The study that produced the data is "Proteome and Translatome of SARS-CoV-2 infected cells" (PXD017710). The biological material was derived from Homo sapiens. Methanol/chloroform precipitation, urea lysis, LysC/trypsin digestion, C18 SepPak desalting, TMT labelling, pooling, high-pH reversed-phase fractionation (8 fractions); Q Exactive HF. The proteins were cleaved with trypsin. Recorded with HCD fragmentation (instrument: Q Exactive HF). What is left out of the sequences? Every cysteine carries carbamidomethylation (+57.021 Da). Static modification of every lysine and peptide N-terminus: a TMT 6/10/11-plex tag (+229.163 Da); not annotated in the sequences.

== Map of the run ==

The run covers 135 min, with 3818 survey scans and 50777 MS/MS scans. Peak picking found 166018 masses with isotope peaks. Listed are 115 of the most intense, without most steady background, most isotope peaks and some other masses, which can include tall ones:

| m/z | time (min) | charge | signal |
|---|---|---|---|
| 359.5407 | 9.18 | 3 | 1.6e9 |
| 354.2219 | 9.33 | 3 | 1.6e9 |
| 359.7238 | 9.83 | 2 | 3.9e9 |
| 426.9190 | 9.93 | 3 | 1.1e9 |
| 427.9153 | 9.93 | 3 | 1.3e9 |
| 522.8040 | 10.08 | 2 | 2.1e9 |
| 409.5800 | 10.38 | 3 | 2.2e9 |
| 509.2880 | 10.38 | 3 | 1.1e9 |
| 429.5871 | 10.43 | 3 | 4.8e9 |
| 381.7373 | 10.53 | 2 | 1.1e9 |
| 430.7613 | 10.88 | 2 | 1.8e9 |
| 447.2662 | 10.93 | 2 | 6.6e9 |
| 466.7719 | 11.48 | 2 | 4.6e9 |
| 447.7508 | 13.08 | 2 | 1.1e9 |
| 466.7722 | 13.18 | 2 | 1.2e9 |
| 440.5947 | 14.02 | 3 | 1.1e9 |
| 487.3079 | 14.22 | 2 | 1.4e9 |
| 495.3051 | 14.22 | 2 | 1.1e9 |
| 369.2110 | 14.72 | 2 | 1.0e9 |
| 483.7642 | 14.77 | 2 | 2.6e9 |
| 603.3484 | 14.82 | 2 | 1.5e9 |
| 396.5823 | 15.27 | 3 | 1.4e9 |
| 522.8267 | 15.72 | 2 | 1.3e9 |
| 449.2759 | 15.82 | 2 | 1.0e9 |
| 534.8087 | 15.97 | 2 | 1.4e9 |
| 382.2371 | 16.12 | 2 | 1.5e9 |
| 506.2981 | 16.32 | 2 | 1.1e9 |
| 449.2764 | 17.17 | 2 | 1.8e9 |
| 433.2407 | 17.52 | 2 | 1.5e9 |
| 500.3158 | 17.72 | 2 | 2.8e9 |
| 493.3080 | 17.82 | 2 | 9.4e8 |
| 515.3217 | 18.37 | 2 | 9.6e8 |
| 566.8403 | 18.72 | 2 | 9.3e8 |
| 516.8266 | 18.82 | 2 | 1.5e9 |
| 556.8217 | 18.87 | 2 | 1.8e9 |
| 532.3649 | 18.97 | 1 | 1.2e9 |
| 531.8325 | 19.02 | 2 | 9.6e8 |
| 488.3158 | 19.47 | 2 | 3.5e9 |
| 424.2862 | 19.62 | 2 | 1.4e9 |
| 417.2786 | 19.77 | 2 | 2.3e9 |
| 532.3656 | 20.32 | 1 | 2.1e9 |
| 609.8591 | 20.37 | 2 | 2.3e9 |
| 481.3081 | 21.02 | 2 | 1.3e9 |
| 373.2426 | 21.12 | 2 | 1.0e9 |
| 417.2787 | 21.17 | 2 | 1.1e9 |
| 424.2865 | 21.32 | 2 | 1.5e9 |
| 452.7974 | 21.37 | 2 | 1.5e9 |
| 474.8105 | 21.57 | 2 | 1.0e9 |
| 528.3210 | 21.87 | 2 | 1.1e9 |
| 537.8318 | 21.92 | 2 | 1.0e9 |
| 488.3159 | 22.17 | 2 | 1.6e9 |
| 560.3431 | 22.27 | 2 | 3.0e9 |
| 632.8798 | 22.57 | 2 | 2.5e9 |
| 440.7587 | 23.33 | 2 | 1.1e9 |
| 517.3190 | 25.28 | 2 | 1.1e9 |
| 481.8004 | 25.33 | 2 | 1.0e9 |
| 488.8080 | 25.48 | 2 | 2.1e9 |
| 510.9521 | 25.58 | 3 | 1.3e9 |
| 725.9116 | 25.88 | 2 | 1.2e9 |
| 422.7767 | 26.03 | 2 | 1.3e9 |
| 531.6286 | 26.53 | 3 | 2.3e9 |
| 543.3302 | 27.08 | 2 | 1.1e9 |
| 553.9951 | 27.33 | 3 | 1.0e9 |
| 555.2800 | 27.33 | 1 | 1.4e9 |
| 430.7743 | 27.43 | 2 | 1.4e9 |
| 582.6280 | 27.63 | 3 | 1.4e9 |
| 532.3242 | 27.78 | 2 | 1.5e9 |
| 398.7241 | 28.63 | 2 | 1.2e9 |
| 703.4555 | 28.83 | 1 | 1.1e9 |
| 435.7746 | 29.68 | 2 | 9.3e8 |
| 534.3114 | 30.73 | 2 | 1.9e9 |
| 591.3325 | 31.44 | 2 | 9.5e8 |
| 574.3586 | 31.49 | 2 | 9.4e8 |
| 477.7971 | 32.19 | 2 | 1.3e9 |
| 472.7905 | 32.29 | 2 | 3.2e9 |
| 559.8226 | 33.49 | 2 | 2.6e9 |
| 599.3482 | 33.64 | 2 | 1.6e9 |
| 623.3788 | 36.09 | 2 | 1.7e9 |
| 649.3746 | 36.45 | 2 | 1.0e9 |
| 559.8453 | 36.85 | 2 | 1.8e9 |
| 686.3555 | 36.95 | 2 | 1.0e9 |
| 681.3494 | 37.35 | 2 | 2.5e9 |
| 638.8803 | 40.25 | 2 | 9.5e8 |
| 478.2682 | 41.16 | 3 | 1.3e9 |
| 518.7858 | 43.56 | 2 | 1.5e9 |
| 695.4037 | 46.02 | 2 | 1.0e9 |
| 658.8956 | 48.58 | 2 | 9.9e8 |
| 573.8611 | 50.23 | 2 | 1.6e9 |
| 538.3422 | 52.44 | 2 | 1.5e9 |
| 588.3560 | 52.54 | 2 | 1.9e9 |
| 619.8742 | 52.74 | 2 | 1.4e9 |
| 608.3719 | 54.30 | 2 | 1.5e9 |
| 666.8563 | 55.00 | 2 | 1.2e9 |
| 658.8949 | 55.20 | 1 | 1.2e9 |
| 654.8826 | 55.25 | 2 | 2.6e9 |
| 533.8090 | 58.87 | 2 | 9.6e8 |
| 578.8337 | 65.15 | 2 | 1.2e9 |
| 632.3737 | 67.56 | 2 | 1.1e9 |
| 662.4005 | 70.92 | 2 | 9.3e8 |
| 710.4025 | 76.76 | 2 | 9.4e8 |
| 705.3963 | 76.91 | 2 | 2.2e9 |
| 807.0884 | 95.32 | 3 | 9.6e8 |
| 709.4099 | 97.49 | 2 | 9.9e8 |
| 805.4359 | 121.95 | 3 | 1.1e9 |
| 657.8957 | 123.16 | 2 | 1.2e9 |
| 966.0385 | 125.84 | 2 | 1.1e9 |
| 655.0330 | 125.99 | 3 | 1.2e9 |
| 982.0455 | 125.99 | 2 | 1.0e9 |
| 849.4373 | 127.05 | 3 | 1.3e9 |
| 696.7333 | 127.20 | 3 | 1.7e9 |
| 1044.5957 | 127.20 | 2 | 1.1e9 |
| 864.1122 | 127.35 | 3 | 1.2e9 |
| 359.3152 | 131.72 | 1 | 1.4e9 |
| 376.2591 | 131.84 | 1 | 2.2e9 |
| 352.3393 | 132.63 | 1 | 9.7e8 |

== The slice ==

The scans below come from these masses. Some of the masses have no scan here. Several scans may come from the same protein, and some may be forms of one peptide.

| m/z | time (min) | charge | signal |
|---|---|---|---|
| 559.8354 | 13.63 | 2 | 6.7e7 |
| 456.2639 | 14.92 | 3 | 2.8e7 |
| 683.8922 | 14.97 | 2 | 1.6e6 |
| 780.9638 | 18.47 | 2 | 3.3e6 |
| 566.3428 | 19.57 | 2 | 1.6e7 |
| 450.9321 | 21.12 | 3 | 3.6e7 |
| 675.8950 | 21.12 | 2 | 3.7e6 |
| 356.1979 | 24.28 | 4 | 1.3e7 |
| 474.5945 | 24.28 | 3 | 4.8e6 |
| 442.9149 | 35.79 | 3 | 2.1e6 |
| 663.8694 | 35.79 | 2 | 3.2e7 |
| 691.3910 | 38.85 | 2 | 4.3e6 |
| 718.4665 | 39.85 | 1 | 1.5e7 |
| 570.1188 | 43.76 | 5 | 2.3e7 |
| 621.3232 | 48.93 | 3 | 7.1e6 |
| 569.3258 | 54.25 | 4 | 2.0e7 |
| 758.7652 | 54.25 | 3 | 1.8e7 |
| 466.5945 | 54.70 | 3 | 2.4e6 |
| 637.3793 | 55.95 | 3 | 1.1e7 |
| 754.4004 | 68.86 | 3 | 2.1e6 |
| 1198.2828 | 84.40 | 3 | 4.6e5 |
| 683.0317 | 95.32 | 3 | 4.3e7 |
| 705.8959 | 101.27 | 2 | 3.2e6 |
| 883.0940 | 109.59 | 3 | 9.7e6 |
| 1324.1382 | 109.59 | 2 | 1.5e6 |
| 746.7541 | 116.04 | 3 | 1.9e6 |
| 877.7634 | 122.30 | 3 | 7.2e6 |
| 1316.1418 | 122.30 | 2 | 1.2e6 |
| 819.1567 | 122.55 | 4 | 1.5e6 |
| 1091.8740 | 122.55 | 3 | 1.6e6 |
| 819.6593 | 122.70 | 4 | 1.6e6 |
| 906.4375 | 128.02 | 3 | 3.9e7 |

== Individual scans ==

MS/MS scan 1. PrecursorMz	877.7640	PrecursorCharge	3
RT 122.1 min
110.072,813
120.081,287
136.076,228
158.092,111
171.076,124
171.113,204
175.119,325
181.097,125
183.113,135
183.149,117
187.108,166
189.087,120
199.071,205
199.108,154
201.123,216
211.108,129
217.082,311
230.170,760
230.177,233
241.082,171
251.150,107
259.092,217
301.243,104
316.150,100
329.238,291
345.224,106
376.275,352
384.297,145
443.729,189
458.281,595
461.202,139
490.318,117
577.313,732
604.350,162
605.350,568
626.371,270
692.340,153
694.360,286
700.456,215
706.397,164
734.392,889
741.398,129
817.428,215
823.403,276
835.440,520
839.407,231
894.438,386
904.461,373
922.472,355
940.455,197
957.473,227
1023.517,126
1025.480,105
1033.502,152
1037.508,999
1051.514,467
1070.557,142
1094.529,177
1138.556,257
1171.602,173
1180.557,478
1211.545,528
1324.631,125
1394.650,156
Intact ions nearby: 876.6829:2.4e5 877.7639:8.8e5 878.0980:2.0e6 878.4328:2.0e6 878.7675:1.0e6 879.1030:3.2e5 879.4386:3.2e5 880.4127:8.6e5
Peaks accounted for: 175.119 = y1 +R, 345.224 = y3 +GL, 577.313 = y5 +TM, 692.340 = y6 +D, 839.407 = y7 +F, 940.455 = y8 +T, 1037.508 = y9 +P, 1138.556 = y10 +T, 329.238 = b1 +V, 458.281 = b2 +E, 605.350 = b3 +F, 734.392 = b4 +E, 835.440 = b5 +T, 922.472 = b6 +S, 1051.514 = b7 +E, 1180.557 = b8 +E, 1394.650 = b10 +VD, 158.092 = y1-NH3, 817.428 = b5-H2O, 904.461 = b6-H2O, 1033.502 = b7-H2O, 301.243 = a1, 706.397 = a4, 1023.517 = a7, 171.076 = int(TS-H2O), 171.113 = int(GL), 181.097 = int(TP-H2O), 183.113 = int(VT-H2O), 189.087 = int(TS), 199.071 = int(SE-H2O), 199.108 = int(TP), 201.123 = int(VT), 217.082 = int(SE), 241.082 = int(EE-H2O), 259.092 = int(EE), 316.150 = int(DVT), 461.202 = int(PTFD), 120.081 = immonium F, 230.170 = intact tag
ID: VEFETSEEVDVTPTFDTMGLR - very strong

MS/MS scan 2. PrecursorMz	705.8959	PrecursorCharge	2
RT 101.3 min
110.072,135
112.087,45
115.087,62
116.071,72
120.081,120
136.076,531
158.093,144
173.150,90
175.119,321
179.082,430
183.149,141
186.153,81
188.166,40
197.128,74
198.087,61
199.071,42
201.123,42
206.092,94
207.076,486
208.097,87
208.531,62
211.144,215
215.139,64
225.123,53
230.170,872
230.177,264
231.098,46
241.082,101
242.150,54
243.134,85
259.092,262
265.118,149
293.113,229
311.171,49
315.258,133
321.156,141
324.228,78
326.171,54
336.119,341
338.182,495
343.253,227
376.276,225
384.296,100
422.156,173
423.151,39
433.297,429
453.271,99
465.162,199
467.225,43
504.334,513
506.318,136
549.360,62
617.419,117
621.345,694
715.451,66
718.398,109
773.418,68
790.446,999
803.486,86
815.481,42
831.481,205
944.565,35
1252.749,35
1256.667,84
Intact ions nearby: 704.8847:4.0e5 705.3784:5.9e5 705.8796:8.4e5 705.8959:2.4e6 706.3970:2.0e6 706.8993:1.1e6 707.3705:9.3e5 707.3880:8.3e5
Peaks accounted for: 175.119 = y1 +R, 338.182 = y2 +Y, 467.225 = y3 +E, 790.446 = y6 +PLL, 343.253 = b1 +L, 506.318 = b2 +Y, 621.345 = b3 +D, 718.398 = b4 +P, 831.481 = b5 +L, 944.565 = b6 +L, 158.093 = y1-NH3, 321.156 = y2-NH3, 773.418 = y6-NH3, 315.258 = a1, 803.486 = a5, 324.228 = int(PLL), 326.171 = int(DPL), 453.271 = int(PLLE), 112.087 = immonium R-NH3, 136.076 = immonium Y, 230.170 = intact tag
ID: LYDPLLEYR - very strong

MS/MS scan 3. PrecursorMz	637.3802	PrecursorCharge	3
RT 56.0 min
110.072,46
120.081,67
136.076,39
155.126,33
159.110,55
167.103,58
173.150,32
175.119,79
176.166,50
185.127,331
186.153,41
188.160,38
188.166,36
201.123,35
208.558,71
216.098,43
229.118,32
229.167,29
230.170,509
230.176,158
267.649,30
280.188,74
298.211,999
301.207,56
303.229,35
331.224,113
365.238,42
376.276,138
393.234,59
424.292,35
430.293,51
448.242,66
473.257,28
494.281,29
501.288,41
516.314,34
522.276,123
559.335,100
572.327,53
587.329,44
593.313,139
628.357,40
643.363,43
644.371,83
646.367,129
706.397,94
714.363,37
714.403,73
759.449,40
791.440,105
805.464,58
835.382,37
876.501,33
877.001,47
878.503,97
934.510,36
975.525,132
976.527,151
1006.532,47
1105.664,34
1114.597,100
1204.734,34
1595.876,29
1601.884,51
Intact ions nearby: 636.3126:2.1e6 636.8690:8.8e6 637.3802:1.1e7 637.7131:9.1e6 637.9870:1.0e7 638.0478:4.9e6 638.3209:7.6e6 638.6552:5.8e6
Peaks accounted for: 376.276 = y1 +K, 424.292 = y3²⁺ +NK, 1105.664 = y5 +EE, 1204.734 = y6 +V, 759.449 = y9²⁺ +EAI, 393.234 = b1 +Y, 522.276 = b2 +E, 593.313 = b3 +A, 706.397 = b4 +I, 805.464 = b5 +V, 934.510 = b6 +E, 365.238 = a1, 494.281 = a2, 136.076 = immonium Y, 230.170 = intact tag
ID: YEAIVEENKK - very strong
Likely also present: AM[Oxidation]SQDGASQFQEVIR, 3+, precursor 637.99. Ions: 175.119 = y1, 448.242 = b2, 516.314 = y4, 644.371 = y5, 791.440 = y6, 835.382 = b6, 1006.532 = y8

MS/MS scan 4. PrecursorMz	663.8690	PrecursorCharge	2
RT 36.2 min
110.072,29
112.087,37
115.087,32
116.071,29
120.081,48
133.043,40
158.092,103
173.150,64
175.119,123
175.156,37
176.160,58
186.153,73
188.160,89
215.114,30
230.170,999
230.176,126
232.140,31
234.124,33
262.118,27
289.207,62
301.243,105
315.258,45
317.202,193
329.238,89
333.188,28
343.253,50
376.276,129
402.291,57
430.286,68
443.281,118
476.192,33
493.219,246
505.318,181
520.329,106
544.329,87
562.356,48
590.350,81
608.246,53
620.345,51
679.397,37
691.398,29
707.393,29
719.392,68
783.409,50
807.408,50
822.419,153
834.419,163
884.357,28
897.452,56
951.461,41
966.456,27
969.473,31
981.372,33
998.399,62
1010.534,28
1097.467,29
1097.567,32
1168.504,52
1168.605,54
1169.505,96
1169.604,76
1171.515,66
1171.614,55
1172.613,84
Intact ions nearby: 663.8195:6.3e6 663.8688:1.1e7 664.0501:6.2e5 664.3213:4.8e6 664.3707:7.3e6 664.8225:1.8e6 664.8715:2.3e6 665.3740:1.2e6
Peaks accounted for: 376.276 = y1 +K, 505.318 = y2 +E, 620.345 = y3 +D, 783.409 = y4 +Y, 897.452 = y5 +N, 1010.534 = y6 +I, 317.202 = b1 +S, 430.286 = b2 +I, 544.329 = b3 +N, 707.393 = b4 +Y, 822.419 = b5 +D, 951.461 = b6 +E, 289.207 = a1, 402.291 = a2, 679.397 = a4, 230.170 = intact tag
ID: SINYDEK - very strong
Likely also present: VNFEDCTGR, 2+, precursor 663.82. Ions: 175.119 = y1, 232.140 = y2, 333.188 = y3, 443.281 = b2, 493.219 = y4, 590.350 = b3, 608.246 = y5, 719.392 = b4, 834.419 = b5, 884.357 = y7, 998.399 = y8

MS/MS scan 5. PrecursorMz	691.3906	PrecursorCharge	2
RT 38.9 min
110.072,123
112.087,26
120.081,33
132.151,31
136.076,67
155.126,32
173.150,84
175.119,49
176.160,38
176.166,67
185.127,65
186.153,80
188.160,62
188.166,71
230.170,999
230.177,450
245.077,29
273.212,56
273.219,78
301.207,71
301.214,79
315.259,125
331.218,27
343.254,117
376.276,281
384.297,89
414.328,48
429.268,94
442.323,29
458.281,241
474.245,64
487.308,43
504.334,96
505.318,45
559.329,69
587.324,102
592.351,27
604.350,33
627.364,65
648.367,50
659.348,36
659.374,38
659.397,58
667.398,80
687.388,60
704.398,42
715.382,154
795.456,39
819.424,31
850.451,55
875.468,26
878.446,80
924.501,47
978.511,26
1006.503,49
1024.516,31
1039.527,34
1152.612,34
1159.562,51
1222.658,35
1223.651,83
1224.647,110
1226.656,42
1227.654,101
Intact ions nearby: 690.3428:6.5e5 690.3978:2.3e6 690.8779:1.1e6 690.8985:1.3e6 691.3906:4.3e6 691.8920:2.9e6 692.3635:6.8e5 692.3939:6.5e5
Peaks accounted for: 376.276 = y1 +K, 504.334 = y2 +Q, 667.398 = y3 +Y, 795.456 = y4 +Q, 924.501 = y5 +E, 1039.527 = y6 +D, 343.254 = b1 +L, 458.281 = b2 +D, 587.324 = b3 +E, 715.382 = b4 +Q, 878.446 = b5 +Y, 1006.503 = b6 +Q, 487.308 = y2-NH3, 315.259 = a1, 559.329 = a3, 687.388 = a4, 850.451 = a5, 978.511 = a6, 136.076 = immonium Y, 230.170 = intact tag
ID: LDEQYQK - very strong

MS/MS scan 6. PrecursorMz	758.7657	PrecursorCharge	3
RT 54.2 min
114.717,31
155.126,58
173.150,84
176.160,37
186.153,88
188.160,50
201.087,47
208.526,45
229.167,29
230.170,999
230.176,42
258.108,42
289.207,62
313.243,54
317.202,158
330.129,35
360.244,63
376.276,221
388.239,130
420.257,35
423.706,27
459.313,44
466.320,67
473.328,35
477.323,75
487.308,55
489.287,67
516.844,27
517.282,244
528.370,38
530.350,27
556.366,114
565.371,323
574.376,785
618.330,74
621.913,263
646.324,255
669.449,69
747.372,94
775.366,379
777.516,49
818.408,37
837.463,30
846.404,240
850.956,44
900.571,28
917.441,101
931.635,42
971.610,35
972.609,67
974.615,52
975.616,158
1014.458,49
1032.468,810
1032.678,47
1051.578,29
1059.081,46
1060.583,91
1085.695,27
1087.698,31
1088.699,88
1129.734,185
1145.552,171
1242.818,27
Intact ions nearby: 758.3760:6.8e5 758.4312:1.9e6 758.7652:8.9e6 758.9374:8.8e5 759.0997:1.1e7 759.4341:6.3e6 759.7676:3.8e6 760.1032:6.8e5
Peaks accounted for: 376.276 = y1 +K, 477.323 = y2 +T, 574.376 = y3 +P, 931.635 = y4 +K, 466.320 = y4²⁺, 1032.678 = y5 +T, 516.844 = y5²⁺, 1129.734 = y6 +P, 565.371 = y6²⁺, 1242.818 = y7 +L, 621.913 = y7²⁺, 317.202 = b1 +S, 388.239 = b2 +A, 517.282 = b3 +E, 646.324 = b4 +E, 775.366 = b5 +E, 846.404 = b6 +A, 917.441 = b7 +A, 1032.468 = b8 +D, 1145.552 = b9 +L, 850.956 = b12²⁺ +PTK, 459.313 = y2-H2O, 556.366 = y3-H2O, 1014.458 = b8-H2O, 289.207 = a1, 360.244 = a2, 489.287 = a3, 618.330 = a4, 747.372 = a5, 818.408 = a6, 201.087 = int(AE), 258.108 = int(AAD), 330.129 = int(AEE), 669.449 = int(LPTK), 230.170 = intact tag
ID: SAEEEAADLPTKPTK - very strong

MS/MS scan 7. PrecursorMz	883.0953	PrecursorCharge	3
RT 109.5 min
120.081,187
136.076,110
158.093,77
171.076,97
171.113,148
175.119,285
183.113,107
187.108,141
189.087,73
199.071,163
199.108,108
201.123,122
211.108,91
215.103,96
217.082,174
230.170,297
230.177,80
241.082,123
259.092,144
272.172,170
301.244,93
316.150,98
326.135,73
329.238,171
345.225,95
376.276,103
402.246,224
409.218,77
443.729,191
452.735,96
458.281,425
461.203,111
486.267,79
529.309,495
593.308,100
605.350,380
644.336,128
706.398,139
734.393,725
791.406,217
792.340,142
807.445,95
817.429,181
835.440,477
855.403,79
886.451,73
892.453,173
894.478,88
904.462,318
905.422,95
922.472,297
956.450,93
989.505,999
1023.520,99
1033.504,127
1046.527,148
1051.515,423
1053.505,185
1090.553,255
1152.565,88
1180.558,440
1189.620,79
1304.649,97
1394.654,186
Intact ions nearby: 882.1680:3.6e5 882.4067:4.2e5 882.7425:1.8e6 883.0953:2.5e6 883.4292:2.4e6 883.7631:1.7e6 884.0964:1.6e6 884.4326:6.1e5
Relative to scan 1, this peptide measures about 15.99 Da heavier. The peaks in common include scan 1's b4, b5, b6, b7, b8, b10, y1 and y3. Shifted by that mass: scan 1's y5 to 593.308, y7 to 855.403, y8 to 956.450, y9 to 1053.505.
Peaks accounted for: 175.119 = y1 +R, 345.225 = y3 +GL, 593.308 = y5 +TM[Oxidation], 855.403 = y7 +FD, 956.450 = y8 +T, 1053.505 = y9 +P, 329.238 = b1 +V, 458.281 = b2 +E, 605.350 = b3 +F, 734.393 = b4 +E, 835.440 = b5 +T, 922.472 = b6 +S, 1051.515 = b7 +E, 1180.558 = b8 +E, 1394.654 = b10 +VD, 158.093 = y1-NH3, 529.309 = y5-CH4SO, 644.336 = y6-CH4SO, 791.406 = y7-CH4SO, 892.453 = y8-CH4SO, 989.505 = y9-CH4SO, 1090.553 = y10-CH4SO, 1189.620 = y11-CH4SO, 1304.649 = y12-CH4SO, 817.429 = b5-H2O, 904.462 = b6-H2O, 1033.504 = b7-H2O, 301.244 = a1, 706.398 = a4, 807.445 = a5, 894.478 = a6, 1023.520 = a7, 1152.565 = a8, 171.076 = int(TS-H2O), 171.113 = int(GL), 183.113 = int(VT-H2O), 187.108 = int(VD-CO), 189.087 = int(TS), 199.071 = int(SE-H2O), 199.108 = int(TP), 201.123 = int(VT), 215.103 = int(VD), 217.082 = int(SE), 241.082 = int(EE-H2O), 259.092 = int(EE), 316.150 = int(DVT), 461.203 = int(PTFD), 120.081 = immonium F, 230.170 = intact tag
ID: VEFETSEEVDVTPTFDTM[Oxidation]GLR - very strong

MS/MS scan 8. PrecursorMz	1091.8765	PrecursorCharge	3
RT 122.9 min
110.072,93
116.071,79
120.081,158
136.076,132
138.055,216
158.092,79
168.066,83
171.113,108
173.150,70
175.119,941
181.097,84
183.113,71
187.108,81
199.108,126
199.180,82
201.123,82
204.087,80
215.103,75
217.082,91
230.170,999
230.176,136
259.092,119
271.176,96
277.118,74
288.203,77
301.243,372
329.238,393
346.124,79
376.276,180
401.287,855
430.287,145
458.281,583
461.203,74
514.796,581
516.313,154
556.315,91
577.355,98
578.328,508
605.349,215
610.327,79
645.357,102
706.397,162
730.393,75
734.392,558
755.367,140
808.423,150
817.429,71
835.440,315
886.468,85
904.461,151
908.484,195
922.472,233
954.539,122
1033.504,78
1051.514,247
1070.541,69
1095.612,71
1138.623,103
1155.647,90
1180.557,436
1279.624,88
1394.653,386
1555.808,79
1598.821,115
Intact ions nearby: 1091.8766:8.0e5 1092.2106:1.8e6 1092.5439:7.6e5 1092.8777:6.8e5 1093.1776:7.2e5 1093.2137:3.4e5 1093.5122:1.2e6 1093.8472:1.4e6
Relative to scan 7, this peptide measures about 626.34 Da heavier. The peaks in common include scan 7's b3, b4, b5, b6, b7, b8, b10 and y1.
Peaks accounted for: 175.119 = y1 +R, 288.203 = y2 +L, 401.287 = y3 +L, 516.313 = y4 +D, 645.357 = y5 +E, 610.327 = y10²⁺, 329.238 = b1 +V, 458.281 = b2 +E, 605.349 = b3 +F, 734.392 = b4 +E, 835.440 = b5 +T, 922.472 = b6 +S, 1051.514 = b7 +E, 1180.557 = b8 +E, 1279.624 = b9 +V, 1394.653 = b10 +D, 158.092 = y1-NH3, 271.176 = y2-NH3, 954.539 = y8-NH3, 1155.647 = y10-CH4SO, 578.328 = y10-CH4SO²⁺, 817.429 = b5-H2O, 904.461 = b6-H2O, 1033.504 = b7-H2O, 301.243 = a1, 430.287 = a2, 577.355 = a3, 706.397 = a4, 1070.541 = p-CH4SO³⁺, 171.113 = int(GL), 181.097 = int(TP-H2O), 183.113 = int(VT-H2O), 187.108 = int(VD-CO), 199.108 = int(TP), 201.123 = int(VT), 215.103 = int(VD), 217.082 = int(SE), 259.092 = int(EE), 277.118 = int(EF), 346.124 = int(SEE), 461.203 = int(PTFD), 120.081 = immonium F, 230.170 = intact tag
ID: VEFETSEEVDVTPTFDTM[Oxidation]GLREDLLR - very strong

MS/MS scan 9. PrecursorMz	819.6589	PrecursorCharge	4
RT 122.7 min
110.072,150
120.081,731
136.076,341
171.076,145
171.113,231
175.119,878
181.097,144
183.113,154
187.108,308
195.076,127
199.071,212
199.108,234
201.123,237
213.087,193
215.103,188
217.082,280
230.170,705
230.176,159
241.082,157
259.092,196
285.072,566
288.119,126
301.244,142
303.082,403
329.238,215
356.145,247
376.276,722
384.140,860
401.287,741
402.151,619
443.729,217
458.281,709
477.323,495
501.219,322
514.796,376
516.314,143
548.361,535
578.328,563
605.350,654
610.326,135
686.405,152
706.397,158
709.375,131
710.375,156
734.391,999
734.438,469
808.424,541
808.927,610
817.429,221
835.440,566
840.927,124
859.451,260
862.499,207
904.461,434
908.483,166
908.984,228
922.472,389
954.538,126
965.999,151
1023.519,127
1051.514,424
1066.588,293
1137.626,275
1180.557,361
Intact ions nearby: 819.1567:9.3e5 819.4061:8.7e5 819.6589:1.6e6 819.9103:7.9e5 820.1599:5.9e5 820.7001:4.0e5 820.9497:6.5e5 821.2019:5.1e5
Peaks accounted for: 175.119 = y1 +R, 401.287 = y3 +LL, 516.314 = y4 +D, 610.326 = y10²⁺, 329.238 = b1 +V, 458.281 = b2 +E, 605.350 = b3 +F, 734.391 = b4 +E, 835.440 = b5 +T, 922.472 = b6 +S, 1051.514 = b7 +E, 1180.557 = b8 +E, 954.538 = y8-NH3, 578.328 = y10-CH4SO²⁺, 817.429 = b5-H2O, 904.461 = b6-H2O, 301.244 = a1, 706.397 = a4, 1023.519 = a7, 120.081 = immonium F, 230.170 = intact tag
ID: VEFETSEEVDVTPTFDTM[Oxidation]GLREDLLR at M+2 - strong

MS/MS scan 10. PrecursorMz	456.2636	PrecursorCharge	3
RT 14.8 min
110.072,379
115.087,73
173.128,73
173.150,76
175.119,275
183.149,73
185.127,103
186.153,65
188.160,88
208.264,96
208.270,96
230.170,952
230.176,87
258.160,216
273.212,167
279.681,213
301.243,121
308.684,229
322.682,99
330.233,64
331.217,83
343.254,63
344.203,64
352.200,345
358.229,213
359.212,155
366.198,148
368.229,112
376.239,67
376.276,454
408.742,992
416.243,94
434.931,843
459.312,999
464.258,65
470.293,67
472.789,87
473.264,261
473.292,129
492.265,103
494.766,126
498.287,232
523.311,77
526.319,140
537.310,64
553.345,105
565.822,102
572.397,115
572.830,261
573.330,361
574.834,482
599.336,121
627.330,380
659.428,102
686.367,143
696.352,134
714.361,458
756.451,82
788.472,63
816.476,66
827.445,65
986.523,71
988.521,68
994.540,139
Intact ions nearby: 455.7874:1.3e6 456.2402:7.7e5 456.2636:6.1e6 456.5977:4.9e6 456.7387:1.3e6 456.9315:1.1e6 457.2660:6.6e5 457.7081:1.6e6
Peaks accounted for: 376.276 = y1 +K, 523.311 = y2 +M[Oxidation], 359.212 = b1 +E, 258.160 = b2²⁺ +R, 322.682 = b3²⁺ +E, 366.198 = b4²⁺ +S, 459.312 = y2-CH4SO, 572.397 = y3-CH4SO, 659.428 = y4-CH4SO, 788.472 = y5-CH4SO, 498.287 = b2-NH3, 627.330 = b3-NH3, 714.361 = b4-NH3, 827.445 = b5-NH3, 331.217 = a1, 434.931 = p-CH4SO³⁺, 230.170 = intact tag
ID: ERESIM[Oxidation]K - very strong

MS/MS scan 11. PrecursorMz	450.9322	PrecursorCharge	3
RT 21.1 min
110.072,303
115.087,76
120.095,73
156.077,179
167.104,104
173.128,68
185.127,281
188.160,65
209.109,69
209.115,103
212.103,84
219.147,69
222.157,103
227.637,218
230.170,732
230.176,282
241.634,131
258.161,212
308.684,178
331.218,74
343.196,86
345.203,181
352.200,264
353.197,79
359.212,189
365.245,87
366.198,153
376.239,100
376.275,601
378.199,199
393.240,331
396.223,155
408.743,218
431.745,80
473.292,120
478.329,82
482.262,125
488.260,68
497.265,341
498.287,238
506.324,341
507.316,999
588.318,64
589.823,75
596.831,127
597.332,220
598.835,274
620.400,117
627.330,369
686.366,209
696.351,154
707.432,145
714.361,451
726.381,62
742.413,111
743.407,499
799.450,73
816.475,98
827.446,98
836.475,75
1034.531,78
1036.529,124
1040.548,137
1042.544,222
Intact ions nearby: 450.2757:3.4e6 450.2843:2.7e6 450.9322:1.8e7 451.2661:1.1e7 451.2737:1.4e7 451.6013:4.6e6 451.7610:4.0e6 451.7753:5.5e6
Against scan 10, the neutral mass is about 15.99 Da lighter. The peaks in common include scan 10's b1, b2²⁺, b4²⁺ and y1. Shifted by that mass: scan 10's y2 to 507.316.
Peaks accounted for: 376.275 = y1 +K, 507.316 = y2 +M, 620.400 = y3 +I, 707.432 = y4 +S, 836.475 = y5 +E, 359.212 = b1 +E, 258.161 = b2²⁺ +R, 366.198 = b4²⁺ +ES, 488.260 = b6²⁺ +IM, 498.287 = b2-NH3, 627.330 = b3-NH3, 714.361 = b4-NH3, 827.446 = b5-NH3, 331.218 = a1, 230.170 = intact tag
ID: ERESIMK - very strong

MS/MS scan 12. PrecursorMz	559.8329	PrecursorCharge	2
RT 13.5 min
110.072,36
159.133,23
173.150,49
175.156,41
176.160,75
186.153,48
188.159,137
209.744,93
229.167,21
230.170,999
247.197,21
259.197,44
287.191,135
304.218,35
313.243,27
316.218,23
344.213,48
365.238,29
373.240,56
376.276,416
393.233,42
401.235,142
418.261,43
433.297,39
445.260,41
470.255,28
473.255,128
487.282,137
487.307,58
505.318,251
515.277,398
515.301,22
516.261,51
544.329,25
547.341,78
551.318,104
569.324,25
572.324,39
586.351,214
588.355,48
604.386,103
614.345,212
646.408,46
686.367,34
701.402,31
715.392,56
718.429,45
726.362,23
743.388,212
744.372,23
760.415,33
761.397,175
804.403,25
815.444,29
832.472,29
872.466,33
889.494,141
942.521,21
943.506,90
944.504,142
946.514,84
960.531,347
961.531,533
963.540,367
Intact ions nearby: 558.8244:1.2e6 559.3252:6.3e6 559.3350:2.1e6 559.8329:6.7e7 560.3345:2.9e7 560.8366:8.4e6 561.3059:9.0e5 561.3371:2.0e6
Peaks accounted for: 376.276 = y1 +K, 433.297 = y2 +G, 547.341 = y3 +N, 832.472 = y6 +IDG, 287.191 = b1 +G, 515.301 = b3 +ID, 572.324 = b4 +G, 686.367 = b5 +N, 743.388 = b6 +G, 586.351 = y4-H2O, 815.444 = y6-NH3, 726.362 = b6-NH3, 259.197 = a1, 487.307 = a3, 544.329 = a4, 715.392 = a6, 551.318 = p-NH3²⁺, 230.170 = intact tag
ID: GIDGNGK - strong

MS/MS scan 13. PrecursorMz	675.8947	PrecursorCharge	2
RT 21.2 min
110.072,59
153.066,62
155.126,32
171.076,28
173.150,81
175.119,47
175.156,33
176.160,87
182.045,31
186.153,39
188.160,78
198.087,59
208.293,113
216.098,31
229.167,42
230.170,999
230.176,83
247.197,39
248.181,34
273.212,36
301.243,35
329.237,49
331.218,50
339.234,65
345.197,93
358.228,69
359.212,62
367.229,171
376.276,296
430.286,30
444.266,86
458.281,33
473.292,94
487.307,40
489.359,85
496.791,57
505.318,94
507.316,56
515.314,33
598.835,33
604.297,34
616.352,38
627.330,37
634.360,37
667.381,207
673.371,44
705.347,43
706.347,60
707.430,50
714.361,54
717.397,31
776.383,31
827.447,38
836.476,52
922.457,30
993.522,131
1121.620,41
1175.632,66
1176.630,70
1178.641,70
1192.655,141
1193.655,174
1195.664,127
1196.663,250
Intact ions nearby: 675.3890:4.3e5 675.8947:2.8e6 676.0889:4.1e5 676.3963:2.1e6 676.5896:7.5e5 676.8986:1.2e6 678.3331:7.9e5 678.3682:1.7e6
The same neutral mass as scan 11, in a different charge state and at about the same time. The peaks in common include that scan's b1, y1, y2, y4 and y5.
Peaks accounted for: 376.276 = y1 +K, 507.316 = y2 +M, 707.430 = y4 +SI, 836.476 = y5 +E, 496.791 = y6²⁺ +R, 359.212 = b1 +E, 515.314 = b2 +R, 627.330 = b3-NH3, 714.361 = b4-NH3, 827.447 = b5-NH3, 331.218 = a1, 667.381 = p-NH3²⁺, 230.170 = intact tag
ID: ERESIMK - strong

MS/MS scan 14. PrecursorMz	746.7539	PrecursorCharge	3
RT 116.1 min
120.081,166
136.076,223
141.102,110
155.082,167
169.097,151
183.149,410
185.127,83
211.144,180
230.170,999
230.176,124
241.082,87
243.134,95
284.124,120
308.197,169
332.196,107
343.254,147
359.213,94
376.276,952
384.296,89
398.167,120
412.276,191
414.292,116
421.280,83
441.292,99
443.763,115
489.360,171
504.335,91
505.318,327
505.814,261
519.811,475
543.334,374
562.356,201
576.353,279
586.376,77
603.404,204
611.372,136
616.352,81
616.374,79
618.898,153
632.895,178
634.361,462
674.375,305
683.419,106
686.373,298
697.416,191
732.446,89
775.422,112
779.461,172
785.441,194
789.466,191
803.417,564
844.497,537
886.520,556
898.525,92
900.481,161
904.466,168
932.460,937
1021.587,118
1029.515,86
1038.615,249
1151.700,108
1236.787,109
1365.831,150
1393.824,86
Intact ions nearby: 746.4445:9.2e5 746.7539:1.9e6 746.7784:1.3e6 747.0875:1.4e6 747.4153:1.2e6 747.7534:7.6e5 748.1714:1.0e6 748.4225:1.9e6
Peaks accounted for: 376.276 = y1 +K, 489.360 = y2 +I, 603.404 = y3 +N, 732.446 = y4 +E, 789.466 = y5 +G, 886.520 = y6 +P, 443.763 = y6²⁺, 343.254 = b1 +L, 414.292 = b2 +A, 543.334 = b3 +E, 674.375 = b4 +M, 803.417 = b5 +E, 932.460 = b6 +E, 1029.515 = b7 +P, 586.376 = y3-NH3, 904.466 = y14-NH3²⁺, 775.422 = a5, 284.124 = int(PGE), 308.197 = int(PPL), 398.167 = int(PGEN), 421.280 = int(PPLL), 230.170 = intact tag
ID: LAEMEEPPLLPGENIK - very strong

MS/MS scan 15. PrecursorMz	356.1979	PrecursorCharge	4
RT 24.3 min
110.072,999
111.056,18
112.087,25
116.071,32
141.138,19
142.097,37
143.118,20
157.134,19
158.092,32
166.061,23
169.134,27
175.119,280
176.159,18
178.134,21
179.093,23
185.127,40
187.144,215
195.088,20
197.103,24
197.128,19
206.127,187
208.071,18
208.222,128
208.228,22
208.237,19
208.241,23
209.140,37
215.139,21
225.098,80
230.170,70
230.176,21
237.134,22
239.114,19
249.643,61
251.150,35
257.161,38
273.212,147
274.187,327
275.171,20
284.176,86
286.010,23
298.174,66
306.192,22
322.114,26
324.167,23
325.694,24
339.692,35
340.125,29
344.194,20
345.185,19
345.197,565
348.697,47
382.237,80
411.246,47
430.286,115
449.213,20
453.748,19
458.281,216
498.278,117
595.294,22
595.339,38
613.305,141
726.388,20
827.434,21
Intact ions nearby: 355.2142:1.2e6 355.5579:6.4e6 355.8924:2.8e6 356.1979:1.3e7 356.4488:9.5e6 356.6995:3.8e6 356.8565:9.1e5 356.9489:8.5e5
Peaks accounted for: 175.119 = y1 +R, 274.187 = y2 +V, 411.246 = y3 +H, 206.127 = y3²⁺, 498.278 = y4 +S, 249.643 = y4²⁺, 613.305 = y5 +D, 726.388 = y6 +L, 827.434 = y7 +T, 345.197 = b1 +D, 458.281 = b2 +L, 595.339 = b3 +H, 298.174 = b3²⁺, 348.697 = b4²⁺ +T, 158.092 = y1-NH3, 257.161 = y2-NH3, 595.294 = y5-H2O, 339.692 = b4-H2O²⁺, 453.748 = b6-H2O²⁺, 430.286 = a2, 187.144 = int(TL-CO), 197.103 = int(SH-CO), 197.128 = int(TL-H2O), 209.140 = int(HV-CO), 215.139 = int(TL), 225.098 = int(SH), 237.134 = int(HV), 239.114 = int(HT), 251.150 = int(LH), 322.114 = int(DSH-H2O), 324.167 = int(SHV), 340.125 = int(DSH), 110.072 = immonium H, 112.087 = immonium R-NH3, 230.170 = intact tag
ID: DLHTLDSHVR - very strong

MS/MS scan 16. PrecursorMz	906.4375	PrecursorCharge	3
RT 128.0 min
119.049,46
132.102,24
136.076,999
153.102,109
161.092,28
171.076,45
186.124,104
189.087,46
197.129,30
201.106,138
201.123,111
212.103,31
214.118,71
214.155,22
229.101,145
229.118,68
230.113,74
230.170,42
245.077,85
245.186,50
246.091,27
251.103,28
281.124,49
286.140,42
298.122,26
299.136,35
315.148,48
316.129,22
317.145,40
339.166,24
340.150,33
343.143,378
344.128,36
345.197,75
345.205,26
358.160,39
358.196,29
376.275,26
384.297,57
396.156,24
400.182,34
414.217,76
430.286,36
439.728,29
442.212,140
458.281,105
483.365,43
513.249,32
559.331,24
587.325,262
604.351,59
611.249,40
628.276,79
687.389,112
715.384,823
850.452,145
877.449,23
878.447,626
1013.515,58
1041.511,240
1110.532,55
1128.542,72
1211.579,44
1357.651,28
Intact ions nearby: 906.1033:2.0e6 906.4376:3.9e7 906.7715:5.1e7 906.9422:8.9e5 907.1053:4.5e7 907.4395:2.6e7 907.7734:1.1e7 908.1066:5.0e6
Peaks accounted for: 132.102 = y1 +I, 245.186 = y2 +L, 345.197 = b1 +D, 458.281 = b2 +I, 587.325 = b3 +E, 715.384 = b4 +Q, 878.447 = b5 +Y, 1041.511 = b6 +Y, 1128.542 = b7 +S, 1357.651 = b9 +TQ, 1110.532 = b7-H2O, 1211.579 = b8-H2O, 430.286 = a2, 559.331 = a3, 687.389 = a4, 850.452 = a5, 1013.515 = a6, 161.092 = int(ST-CO), 171.076 = int(ST-H2O), 186.124 = int(NV-CO), 189.087 = int(ST), 201.106 = int(MP-CO), 201.123 = int(ID-CO), 212.103 = int(TQ-H2O), 214.118 = int(NV), 229.101 = int(MP), 229.118 = int(ID), 230.113 = int(TQ), 245.077 = int(DE), 246.091 = int(MN), 251.103 = int(YS), 286.140 = int(VAD), 299.136 = int(STQ-H2O), 317.145 = int(STQ), 340.150 = int(IDE-H2O), 343.143 = int(PMN), 358.160 = int(IDE), 400.182 = int(NVAD), 442.212 = int(PMNV), 513.249 = int(PMNVA), 628.276 = int(PMNVAD), 136.076 = immonium Y, 230.170 = intact tag
ID: DIEQYYSTQIDEMPMNVADLI - very strong

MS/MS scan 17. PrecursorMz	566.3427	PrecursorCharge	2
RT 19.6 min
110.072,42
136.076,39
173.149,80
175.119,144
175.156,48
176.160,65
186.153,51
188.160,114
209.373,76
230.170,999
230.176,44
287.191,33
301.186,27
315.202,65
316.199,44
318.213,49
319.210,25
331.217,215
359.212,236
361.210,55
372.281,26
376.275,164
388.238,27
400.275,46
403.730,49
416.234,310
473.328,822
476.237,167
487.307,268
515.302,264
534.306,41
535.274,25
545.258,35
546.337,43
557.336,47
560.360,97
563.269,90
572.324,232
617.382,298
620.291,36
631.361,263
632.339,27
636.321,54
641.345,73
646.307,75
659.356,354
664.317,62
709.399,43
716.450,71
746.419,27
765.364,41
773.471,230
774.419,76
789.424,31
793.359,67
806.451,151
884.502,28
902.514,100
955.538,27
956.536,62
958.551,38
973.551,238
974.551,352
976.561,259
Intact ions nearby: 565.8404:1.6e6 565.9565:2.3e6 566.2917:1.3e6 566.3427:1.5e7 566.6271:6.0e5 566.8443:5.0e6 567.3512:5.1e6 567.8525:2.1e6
Peaks accounted for: 376.275 = y1 +K, 473.328 = y2 +P, 560.360 = y3 +S, 617.382 = y4 +G, 716.450 = y5 +V, 773.471 = y6 +G, 359.212 = b1 +E, 416.234 = b2 +G, 515.302 = b3 +V, 572.324 = b4 +G, 659.356 = b5 +S, 641.345 = b5-H2O, 331.217 = a1, 388.238 = a2, 487.307 = a3, 631.361 = a5, 557.336 = p-H2O²⁺, 230.170 = intact tag
ID: EGVGSPK - very strong

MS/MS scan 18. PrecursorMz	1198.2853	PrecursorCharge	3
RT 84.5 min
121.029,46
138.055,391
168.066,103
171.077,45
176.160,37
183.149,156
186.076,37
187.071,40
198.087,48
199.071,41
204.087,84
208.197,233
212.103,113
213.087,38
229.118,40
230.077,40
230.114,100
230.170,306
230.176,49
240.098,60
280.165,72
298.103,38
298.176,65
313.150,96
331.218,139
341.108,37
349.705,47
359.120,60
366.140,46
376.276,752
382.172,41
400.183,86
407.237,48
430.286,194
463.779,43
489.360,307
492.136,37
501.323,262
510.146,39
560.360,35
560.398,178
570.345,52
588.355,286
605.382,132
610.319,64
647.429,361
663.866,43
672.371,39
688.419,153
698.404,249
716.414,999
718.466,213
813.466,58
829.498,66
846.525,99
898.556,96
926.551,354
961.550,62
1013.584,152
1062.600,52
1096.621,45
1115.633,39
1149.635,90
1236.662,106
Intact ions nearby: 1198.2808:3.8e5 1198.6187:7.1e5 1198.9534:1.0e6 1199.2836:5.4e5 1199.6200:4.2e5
Peaks accounted for: 376.276 = y1 +K, 489.360 = y2 +I, 560.398 = y3 +A, 647.429 = y4 +S, 718.466 = y5 +A, 846.525 = y6 +Q, 961.550 = y7 +D, 1062.600 = y8 +T, 1149.635 = y9 +S, 1236.662 = y10 +S, 331.218 = b1 +T, 430.286 = b2 +V, 501.323 = b3 +A, 588.355 = b4 +S, 716.414 = b5 +Q, 813.466 = b6 +P, 926.551 = b7 +I, 1013.584 = b8 +S, 829.498 = y6-NH3, 610.319 = y10-NH3²⁺, 570.345 = b4-H2O, 698.404 = b5-H2O, 1096.621 = b9-H2O, 560.360 = a4, 688.419 = a5, 898.556 = a7, 187.071 = int(EG), 212.103 = int(TQ-H2O), 229.118 = int(VE), 230.077 = int(ND), 230.114 = int(TQ), 280.165 = int(PIS-H2O), 298.176 = int(PIS), 313.150 = int(SQP), 341.108 = int(END-H2O), 359.120 = int(END), 230.170 = intact tag
ID: TVASQPISTQTLVEGENDEQSSTDQASAIK - very strong

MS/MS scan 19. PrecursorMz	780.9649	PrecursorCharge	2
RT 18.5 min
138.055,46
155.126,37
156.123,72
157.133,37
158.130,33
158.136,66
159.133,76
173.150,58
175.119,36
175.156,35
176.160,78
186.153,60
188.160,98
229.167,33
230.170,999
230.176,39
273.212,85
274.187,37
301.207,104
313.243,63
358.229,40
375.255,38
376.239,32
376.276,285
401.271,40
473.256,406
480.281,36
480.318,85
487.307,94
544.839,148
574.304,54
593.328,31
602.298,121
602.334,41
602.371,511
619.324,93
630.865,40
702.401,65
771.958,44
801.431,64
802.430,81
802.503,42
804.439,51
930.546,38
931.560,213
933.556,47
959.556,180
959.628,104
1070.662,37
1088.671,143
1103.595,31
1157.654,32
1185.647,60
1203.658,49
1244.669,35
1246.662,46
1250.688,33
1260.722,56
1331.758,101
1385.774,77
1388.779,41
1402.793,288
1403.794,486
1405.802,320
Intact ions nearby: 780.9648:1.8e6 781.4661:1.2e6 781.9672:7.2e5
Peaks accounted for: 376.276 = y1 +K, 602.371 = y3 +PE, 959.628 = y4 +K, 480.318 = y4²⁺, 1088.671 = y5 +E, 544.839 = y5²⁺, 1260.722 = y7 +GD, 630.865 = y7²⁺, 301.207 = b1 +A, 358.229 = b2 +G, 473.256 = b3 +D, 602.298 = b4 +E, 959.556 = b5 +K, 480.281 = b5²⁺, 1185.647 = b7 +PE, 593.328 = b7²⁺, 487.307 = y2-H2O, 1070.662 = y5-H2O, 273.212 = a1, 574.304 = a4, 931.560 = a5, 1157.654 = a7, 771.958 = p-H2O²⁺, 602.334 = int(DEK), 230.170 = intact tag
ID: AGDEKPEK - very strong

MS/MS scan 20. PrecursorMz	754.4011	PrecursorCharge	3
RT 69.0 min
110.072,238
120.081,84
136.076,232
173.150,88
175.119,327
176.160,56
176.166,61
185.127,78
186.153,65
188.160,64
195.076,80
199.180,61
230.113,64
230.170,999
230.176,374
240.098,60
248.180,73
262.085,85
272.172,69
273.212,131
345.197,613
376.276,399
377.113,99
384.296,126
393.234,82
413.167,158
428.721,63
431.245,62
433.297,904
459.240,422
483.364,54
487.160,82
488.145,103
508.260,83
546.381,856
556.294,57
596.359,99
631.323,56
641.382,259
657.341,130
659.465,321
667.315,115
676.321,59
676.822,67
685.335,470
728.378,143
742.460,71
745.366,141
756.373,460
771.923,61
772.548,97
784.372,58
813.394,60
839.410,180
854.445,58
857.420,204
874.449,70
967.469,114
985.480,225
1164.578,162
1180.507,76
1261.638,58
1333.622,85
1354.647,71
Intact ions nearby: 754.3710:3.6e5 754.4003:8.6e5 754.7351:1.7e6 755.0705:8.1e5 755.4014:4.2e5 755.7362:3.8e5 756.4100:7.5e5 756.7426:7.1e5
Peaks accounted for: 376.276 = y1 +K, 433.297 = y2 +G, 546.381 = y3 +I, 659.465 = y4 +I, 772.548 = y5 +L, 345.197 = b1 +D, 459.240 = b2 +N, 556.294 = b3 +P, 685.335 = b4 +E, 756.373 = b5 +A, 857.420 = b6 +T, 985.480 = b7 +Q, 839.410 = b6-H2O, 967.469 = b7-H2O, 431.245 = a2, 657.341 = a4, 728.378 = a5, 230.113 = int(TQ), 262.085 = int(M[Oxidation]N), 377.113 = int(M[Oxidation]ND), 230.170 = intact tag
ID: DNPEATQQM[Oxidation]NDLIIGK - very strong

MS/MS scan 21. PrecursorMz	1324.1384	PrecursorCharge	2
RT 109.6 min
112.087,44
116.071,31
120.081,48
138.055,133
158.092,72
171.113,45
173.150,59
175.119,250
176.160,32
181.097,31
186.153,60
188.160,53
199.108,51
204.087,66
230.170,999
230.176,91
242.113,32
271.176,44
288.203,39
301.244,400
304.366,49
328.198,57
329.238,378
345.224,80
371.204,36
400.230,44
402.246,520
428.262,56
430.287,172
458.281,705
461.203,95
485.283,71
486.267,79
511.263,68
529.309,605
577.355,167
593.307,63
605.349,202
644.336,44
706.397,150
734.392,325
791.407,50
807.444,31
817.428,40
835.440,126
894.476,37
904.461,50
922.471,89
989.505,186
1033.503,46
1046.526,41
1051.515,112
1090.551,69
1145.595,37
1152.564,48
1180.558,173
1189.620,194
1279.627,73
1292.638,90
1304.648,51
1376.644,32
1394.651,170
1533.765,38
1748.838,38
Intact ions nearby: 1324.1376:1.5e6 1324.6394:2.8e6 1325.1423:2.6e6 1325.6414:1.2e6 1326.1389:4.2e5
Same neutral mass as scan 7, in a different charge state and at about the same time. Shared peaks include that scan's b5, b6, b7, b8, b10, y1, y3 and y5.
Peaks accounted for: 175.119 = y1 +R, 288.203 = y2 +L, 345.224 = y3 +G, 593.307 = y5 +TM[Oxidation], 329.238 = b1 +V, 458.281 = b2 +E, 605.349 = b3 +F, 734.392 = b4 +E, 835.440 = b5 +T, 922.471 = b6 +S, 1051.515 = b7 +E, 1180.558 = b8 +E, 1279.627 = b9 +V, 1394.651 = b10 +D, 158.092 = y1-NH3, 271.176 = y2-NH3, 328.198 = y3-NH3, 428.262 = y4-CH4SO, 529.309 = y5-CH4SO, 644.336 = y6-CH4SO, 791.407 = y7-CH4SO, 989.505 = y9-CH4SO, 1090.551 = y10-CH4SO, 1189.620 = y11-CH4SO, 1304.648 = y12-CH4SO, 1748.838 = y16-CH4SO, 817.428 = b5-H2O, 904.461 = b6-H2O, 1033.503 = b7-H2O, 1376.644 = b10-H2O, 301.244 = a1, 430.287 = a2, 577.355 = a3, 706.397 = a4, 807.444 = a5, 894.476 = a6, 1152.564 = a8, 171.113 = int(GL), 181.097 = int(TP-H2O), 199.108 = int(TP), 461.203 = int(PTFD), 112.087 = immonium R-NH3, 120.081 = immonium F, 230.170 = intact tag
ID: VEFETSEEVDVTPTFDTM[Oxidation]GLR - very strong

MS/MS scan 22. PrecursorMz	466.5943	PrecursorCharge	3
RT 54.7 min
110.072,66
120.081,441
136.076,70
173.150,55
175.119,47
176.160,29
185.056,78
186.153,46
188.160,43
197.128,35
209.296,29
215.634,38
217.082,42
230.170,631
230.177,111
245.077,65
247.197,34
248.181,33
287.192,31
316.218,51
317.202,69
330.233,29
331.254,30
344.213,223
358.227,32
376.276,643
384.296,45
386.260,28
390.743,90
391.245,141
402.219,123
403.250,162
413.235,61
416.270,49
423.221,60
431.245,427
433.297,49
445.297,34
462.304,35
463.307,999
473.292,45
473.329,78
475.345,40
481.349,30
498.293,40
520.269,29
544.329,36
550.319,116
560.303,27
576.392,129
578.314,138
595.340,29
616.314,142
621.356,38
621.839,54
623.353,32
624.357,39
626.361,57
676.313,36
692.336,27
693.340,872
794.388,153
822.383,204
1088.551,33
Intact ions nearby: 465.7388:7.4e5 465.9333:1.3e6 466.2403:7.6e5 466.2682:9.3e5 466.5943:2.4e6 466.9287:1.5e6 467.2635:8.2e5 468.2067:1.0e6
Peaks accounted for: 376.276 = y1 +K, 463.307 = y2 +S, 576.392 = y3 +L, 344.213 = b1 +N, 431.245 = b2 +S, 578.314 = b3 +F, 693.340 = b4 +D, 822.383 = b5 +E, 445.297 = y2-H2O, 402.219 = y5-NH3²⁺, 413.235 = b2-H2O, 560.303 = b3-H2O, 676.313 = b4-NH3, 316.218 = a1, 403.250 = a2, 550.319 = a3, 794.388 = a5, 217.082 = int(DE-CO), 245.077 = int(DE), 120.081 = immonium F, 230.170 = intact tag
ID: NSFDELSK - very strong

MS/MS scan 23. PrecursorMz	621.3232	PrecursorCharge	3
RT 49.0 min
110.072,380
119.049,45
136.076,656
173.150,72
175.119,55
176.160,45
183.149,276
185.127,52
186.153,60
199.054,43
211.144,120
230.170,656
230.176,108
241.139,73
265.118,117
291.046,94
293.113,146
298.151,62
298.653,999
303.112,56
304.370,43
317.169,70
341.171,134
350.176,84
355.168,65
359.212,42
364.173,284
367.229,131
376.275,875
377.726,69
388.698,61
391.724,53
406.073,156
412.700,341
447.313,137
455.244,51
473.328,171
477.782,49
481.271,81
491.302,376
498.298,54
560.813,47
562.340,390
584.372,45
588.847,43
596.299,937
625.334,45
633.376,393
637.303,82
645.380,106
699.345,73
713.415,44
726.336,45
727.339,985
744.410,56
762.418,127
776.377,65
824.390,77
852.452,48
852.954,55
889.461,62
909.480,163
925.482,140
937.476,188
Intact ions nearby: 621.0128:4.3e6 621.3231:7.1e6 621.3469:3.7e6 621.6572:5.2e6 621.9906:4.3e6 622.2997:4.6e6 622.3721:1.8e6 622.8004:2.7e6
Peaks accounted for: 376.275 = y1 +K, 491.302 = y2 +D, 562.340 = y3 +A, 633.376 = y4 +A, 762.418 = y5 +E, 925.482 = y6 +Y, 367.229 = b1 +H, 481.271 = b2 +N, 241.139 = b2²⁺, 596.299 = b3 +D, 298.653 = b3²⁺, 727.339 = b4 +M, 364.173 = b4²⁺, 824.390 = b5 +P, 412.700 = b5²⁺, 937.476 = b6 +I, 744.410 = y5-H2O, 355.168 = b4-H2O²⁺, 699.345 = a4, 909.480 = a6, 183.149 = int(PI-CO), 211.144 = int(PI), 265.118 = int(YE-CO), 293.113 = int(YE), 110.072 = immonium H, 136.076 = immonium Y, 230.170 = intact tag
ID: HNDMPIYEAADK - very strong

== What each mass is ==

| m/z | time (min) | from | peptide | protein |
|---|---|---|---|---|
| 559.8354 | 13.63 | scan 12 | GIDGNGK | UBR4 |
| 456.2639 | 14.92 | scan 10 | ERESIM[Oxidation]K | EIF4A3 |
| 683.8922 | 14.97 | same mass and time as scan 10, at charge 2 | ERESIM[Oxidation]K | EIF4A3 |
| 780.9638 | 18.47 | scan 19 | AGDEKPEK | PCNP |
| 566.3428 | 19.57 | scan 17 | EGVGSPK | UBR4 |
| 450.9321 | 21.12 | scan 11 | ERESIMK | EIF4A3 |
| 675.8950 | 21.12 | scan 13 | ERESIMK | EIF4A3 |
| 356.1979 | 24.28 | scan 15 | DLHTLDSHVR | UBR4 |
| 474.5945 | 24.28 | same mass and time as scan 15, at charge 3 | DLHTLDSHVR | UBR4 |
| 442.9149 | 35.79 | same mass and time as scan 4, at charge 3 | SINYDEK | UBR4 |
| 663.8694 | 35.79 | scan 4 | SINYDEK | UBR4 |
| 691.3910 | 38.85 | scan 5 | LDEQYQK | VBP1 |
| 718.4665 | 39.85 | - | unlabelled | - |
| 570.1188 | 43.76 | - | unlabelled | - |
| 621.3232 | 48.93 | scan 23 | HNDMPIYEAADK | UBR4 |
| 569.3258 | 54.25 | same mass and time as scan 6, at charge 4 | SAEEEAADLPTKPTK | PCNP |
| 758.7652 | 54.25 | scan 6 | SAEEEAADLPTKPTK | PCNP |
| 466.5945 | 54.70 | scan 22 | NSFDELSK | UBR4 |
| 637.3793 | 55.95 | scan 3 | YEAIVEENKK | MYCBP |
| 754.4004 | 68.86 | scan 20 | DNPEATQQM[Oxidation]NDLIIGK | UBR4 |
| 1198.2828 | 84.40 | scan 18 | TVASQPISTQTLVEGENDEQSSTDQASAIK | UBR4 |
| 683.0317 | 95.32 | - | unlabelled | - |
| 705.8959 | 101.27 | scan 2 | LYDPLLEYR | MTMR2 |
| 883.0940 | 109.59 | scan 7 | VEFETSEEVDVTPTFDTM[Oxidation]GLR | EIF4A3 |
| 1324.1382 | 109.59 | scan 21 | VEFETSEEVDVTPTFDTM[Oxidation]GLR | EIF4A3 |
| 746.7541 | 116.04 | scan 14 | LAEMEEPPLLPGENIK | MTMR2 |
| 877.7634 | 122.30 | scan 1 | VEFETSEEVDVTPTFDTMGLR | EIF4A3 |
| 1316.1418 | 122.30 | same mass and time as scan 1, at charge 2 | VEFETSEEVDVTPTFDTMGLR | EIF4A3 |
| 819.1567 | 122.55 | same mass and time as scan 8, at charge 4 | VEFETSEEVDVTPTFDTM[Oxidation]GLREDLLR | EIF4A3 |
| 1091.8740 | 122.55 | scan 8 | VEFETSEEVDVTPTFDTM[Oxidation]GLREDLLR | EIF4A3 |
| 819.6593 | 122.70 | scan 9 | VEFETSEEVDVTPTFDTM[Oxidation]GLREDLLR at M+2 | EIF4A3 |
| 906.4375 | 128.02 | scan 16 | DIEQYYSTQIDEMPMNVADLI | EIF4A3 |

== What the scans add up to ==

- Scans 1, 7, 8, 9, 10, 11, 13, 16 and 21: 4 peptides of Eukaryotic initiation factor 4A-III (EIF4A3, P38919). These scans cover residues 26-51, 315-321 and 391-411 of its 411 residues.
- Scans 2 and 14: 2 peptides of Phosphatidylinositol-3,5-bisphosphate 3-phosphatase MTMR2 (MTMR2, Q13614). These scans cover residues 70-85 and 208-216 of its 643 residues.
- Scans 4, 12, 15, 17, 18, 20, 22 and 23: 8 peptides of E3 ubiquitin-protein ligase UBR4 (UBR4, Q5T4S7). These scans cover residues 205-234, 453-459, 3229-3238, 3689-3695, 3809-3816, 3935-3950, 4079-4085 and 5129-5140 of its 5183 residues.
- Scans 6 and 19: 2 peptides of PEST proteolytic signal-containing nuclear protein (PCNP, Q8WW12). These scans cover residues 6-13 and 53-67 of its 178 residues.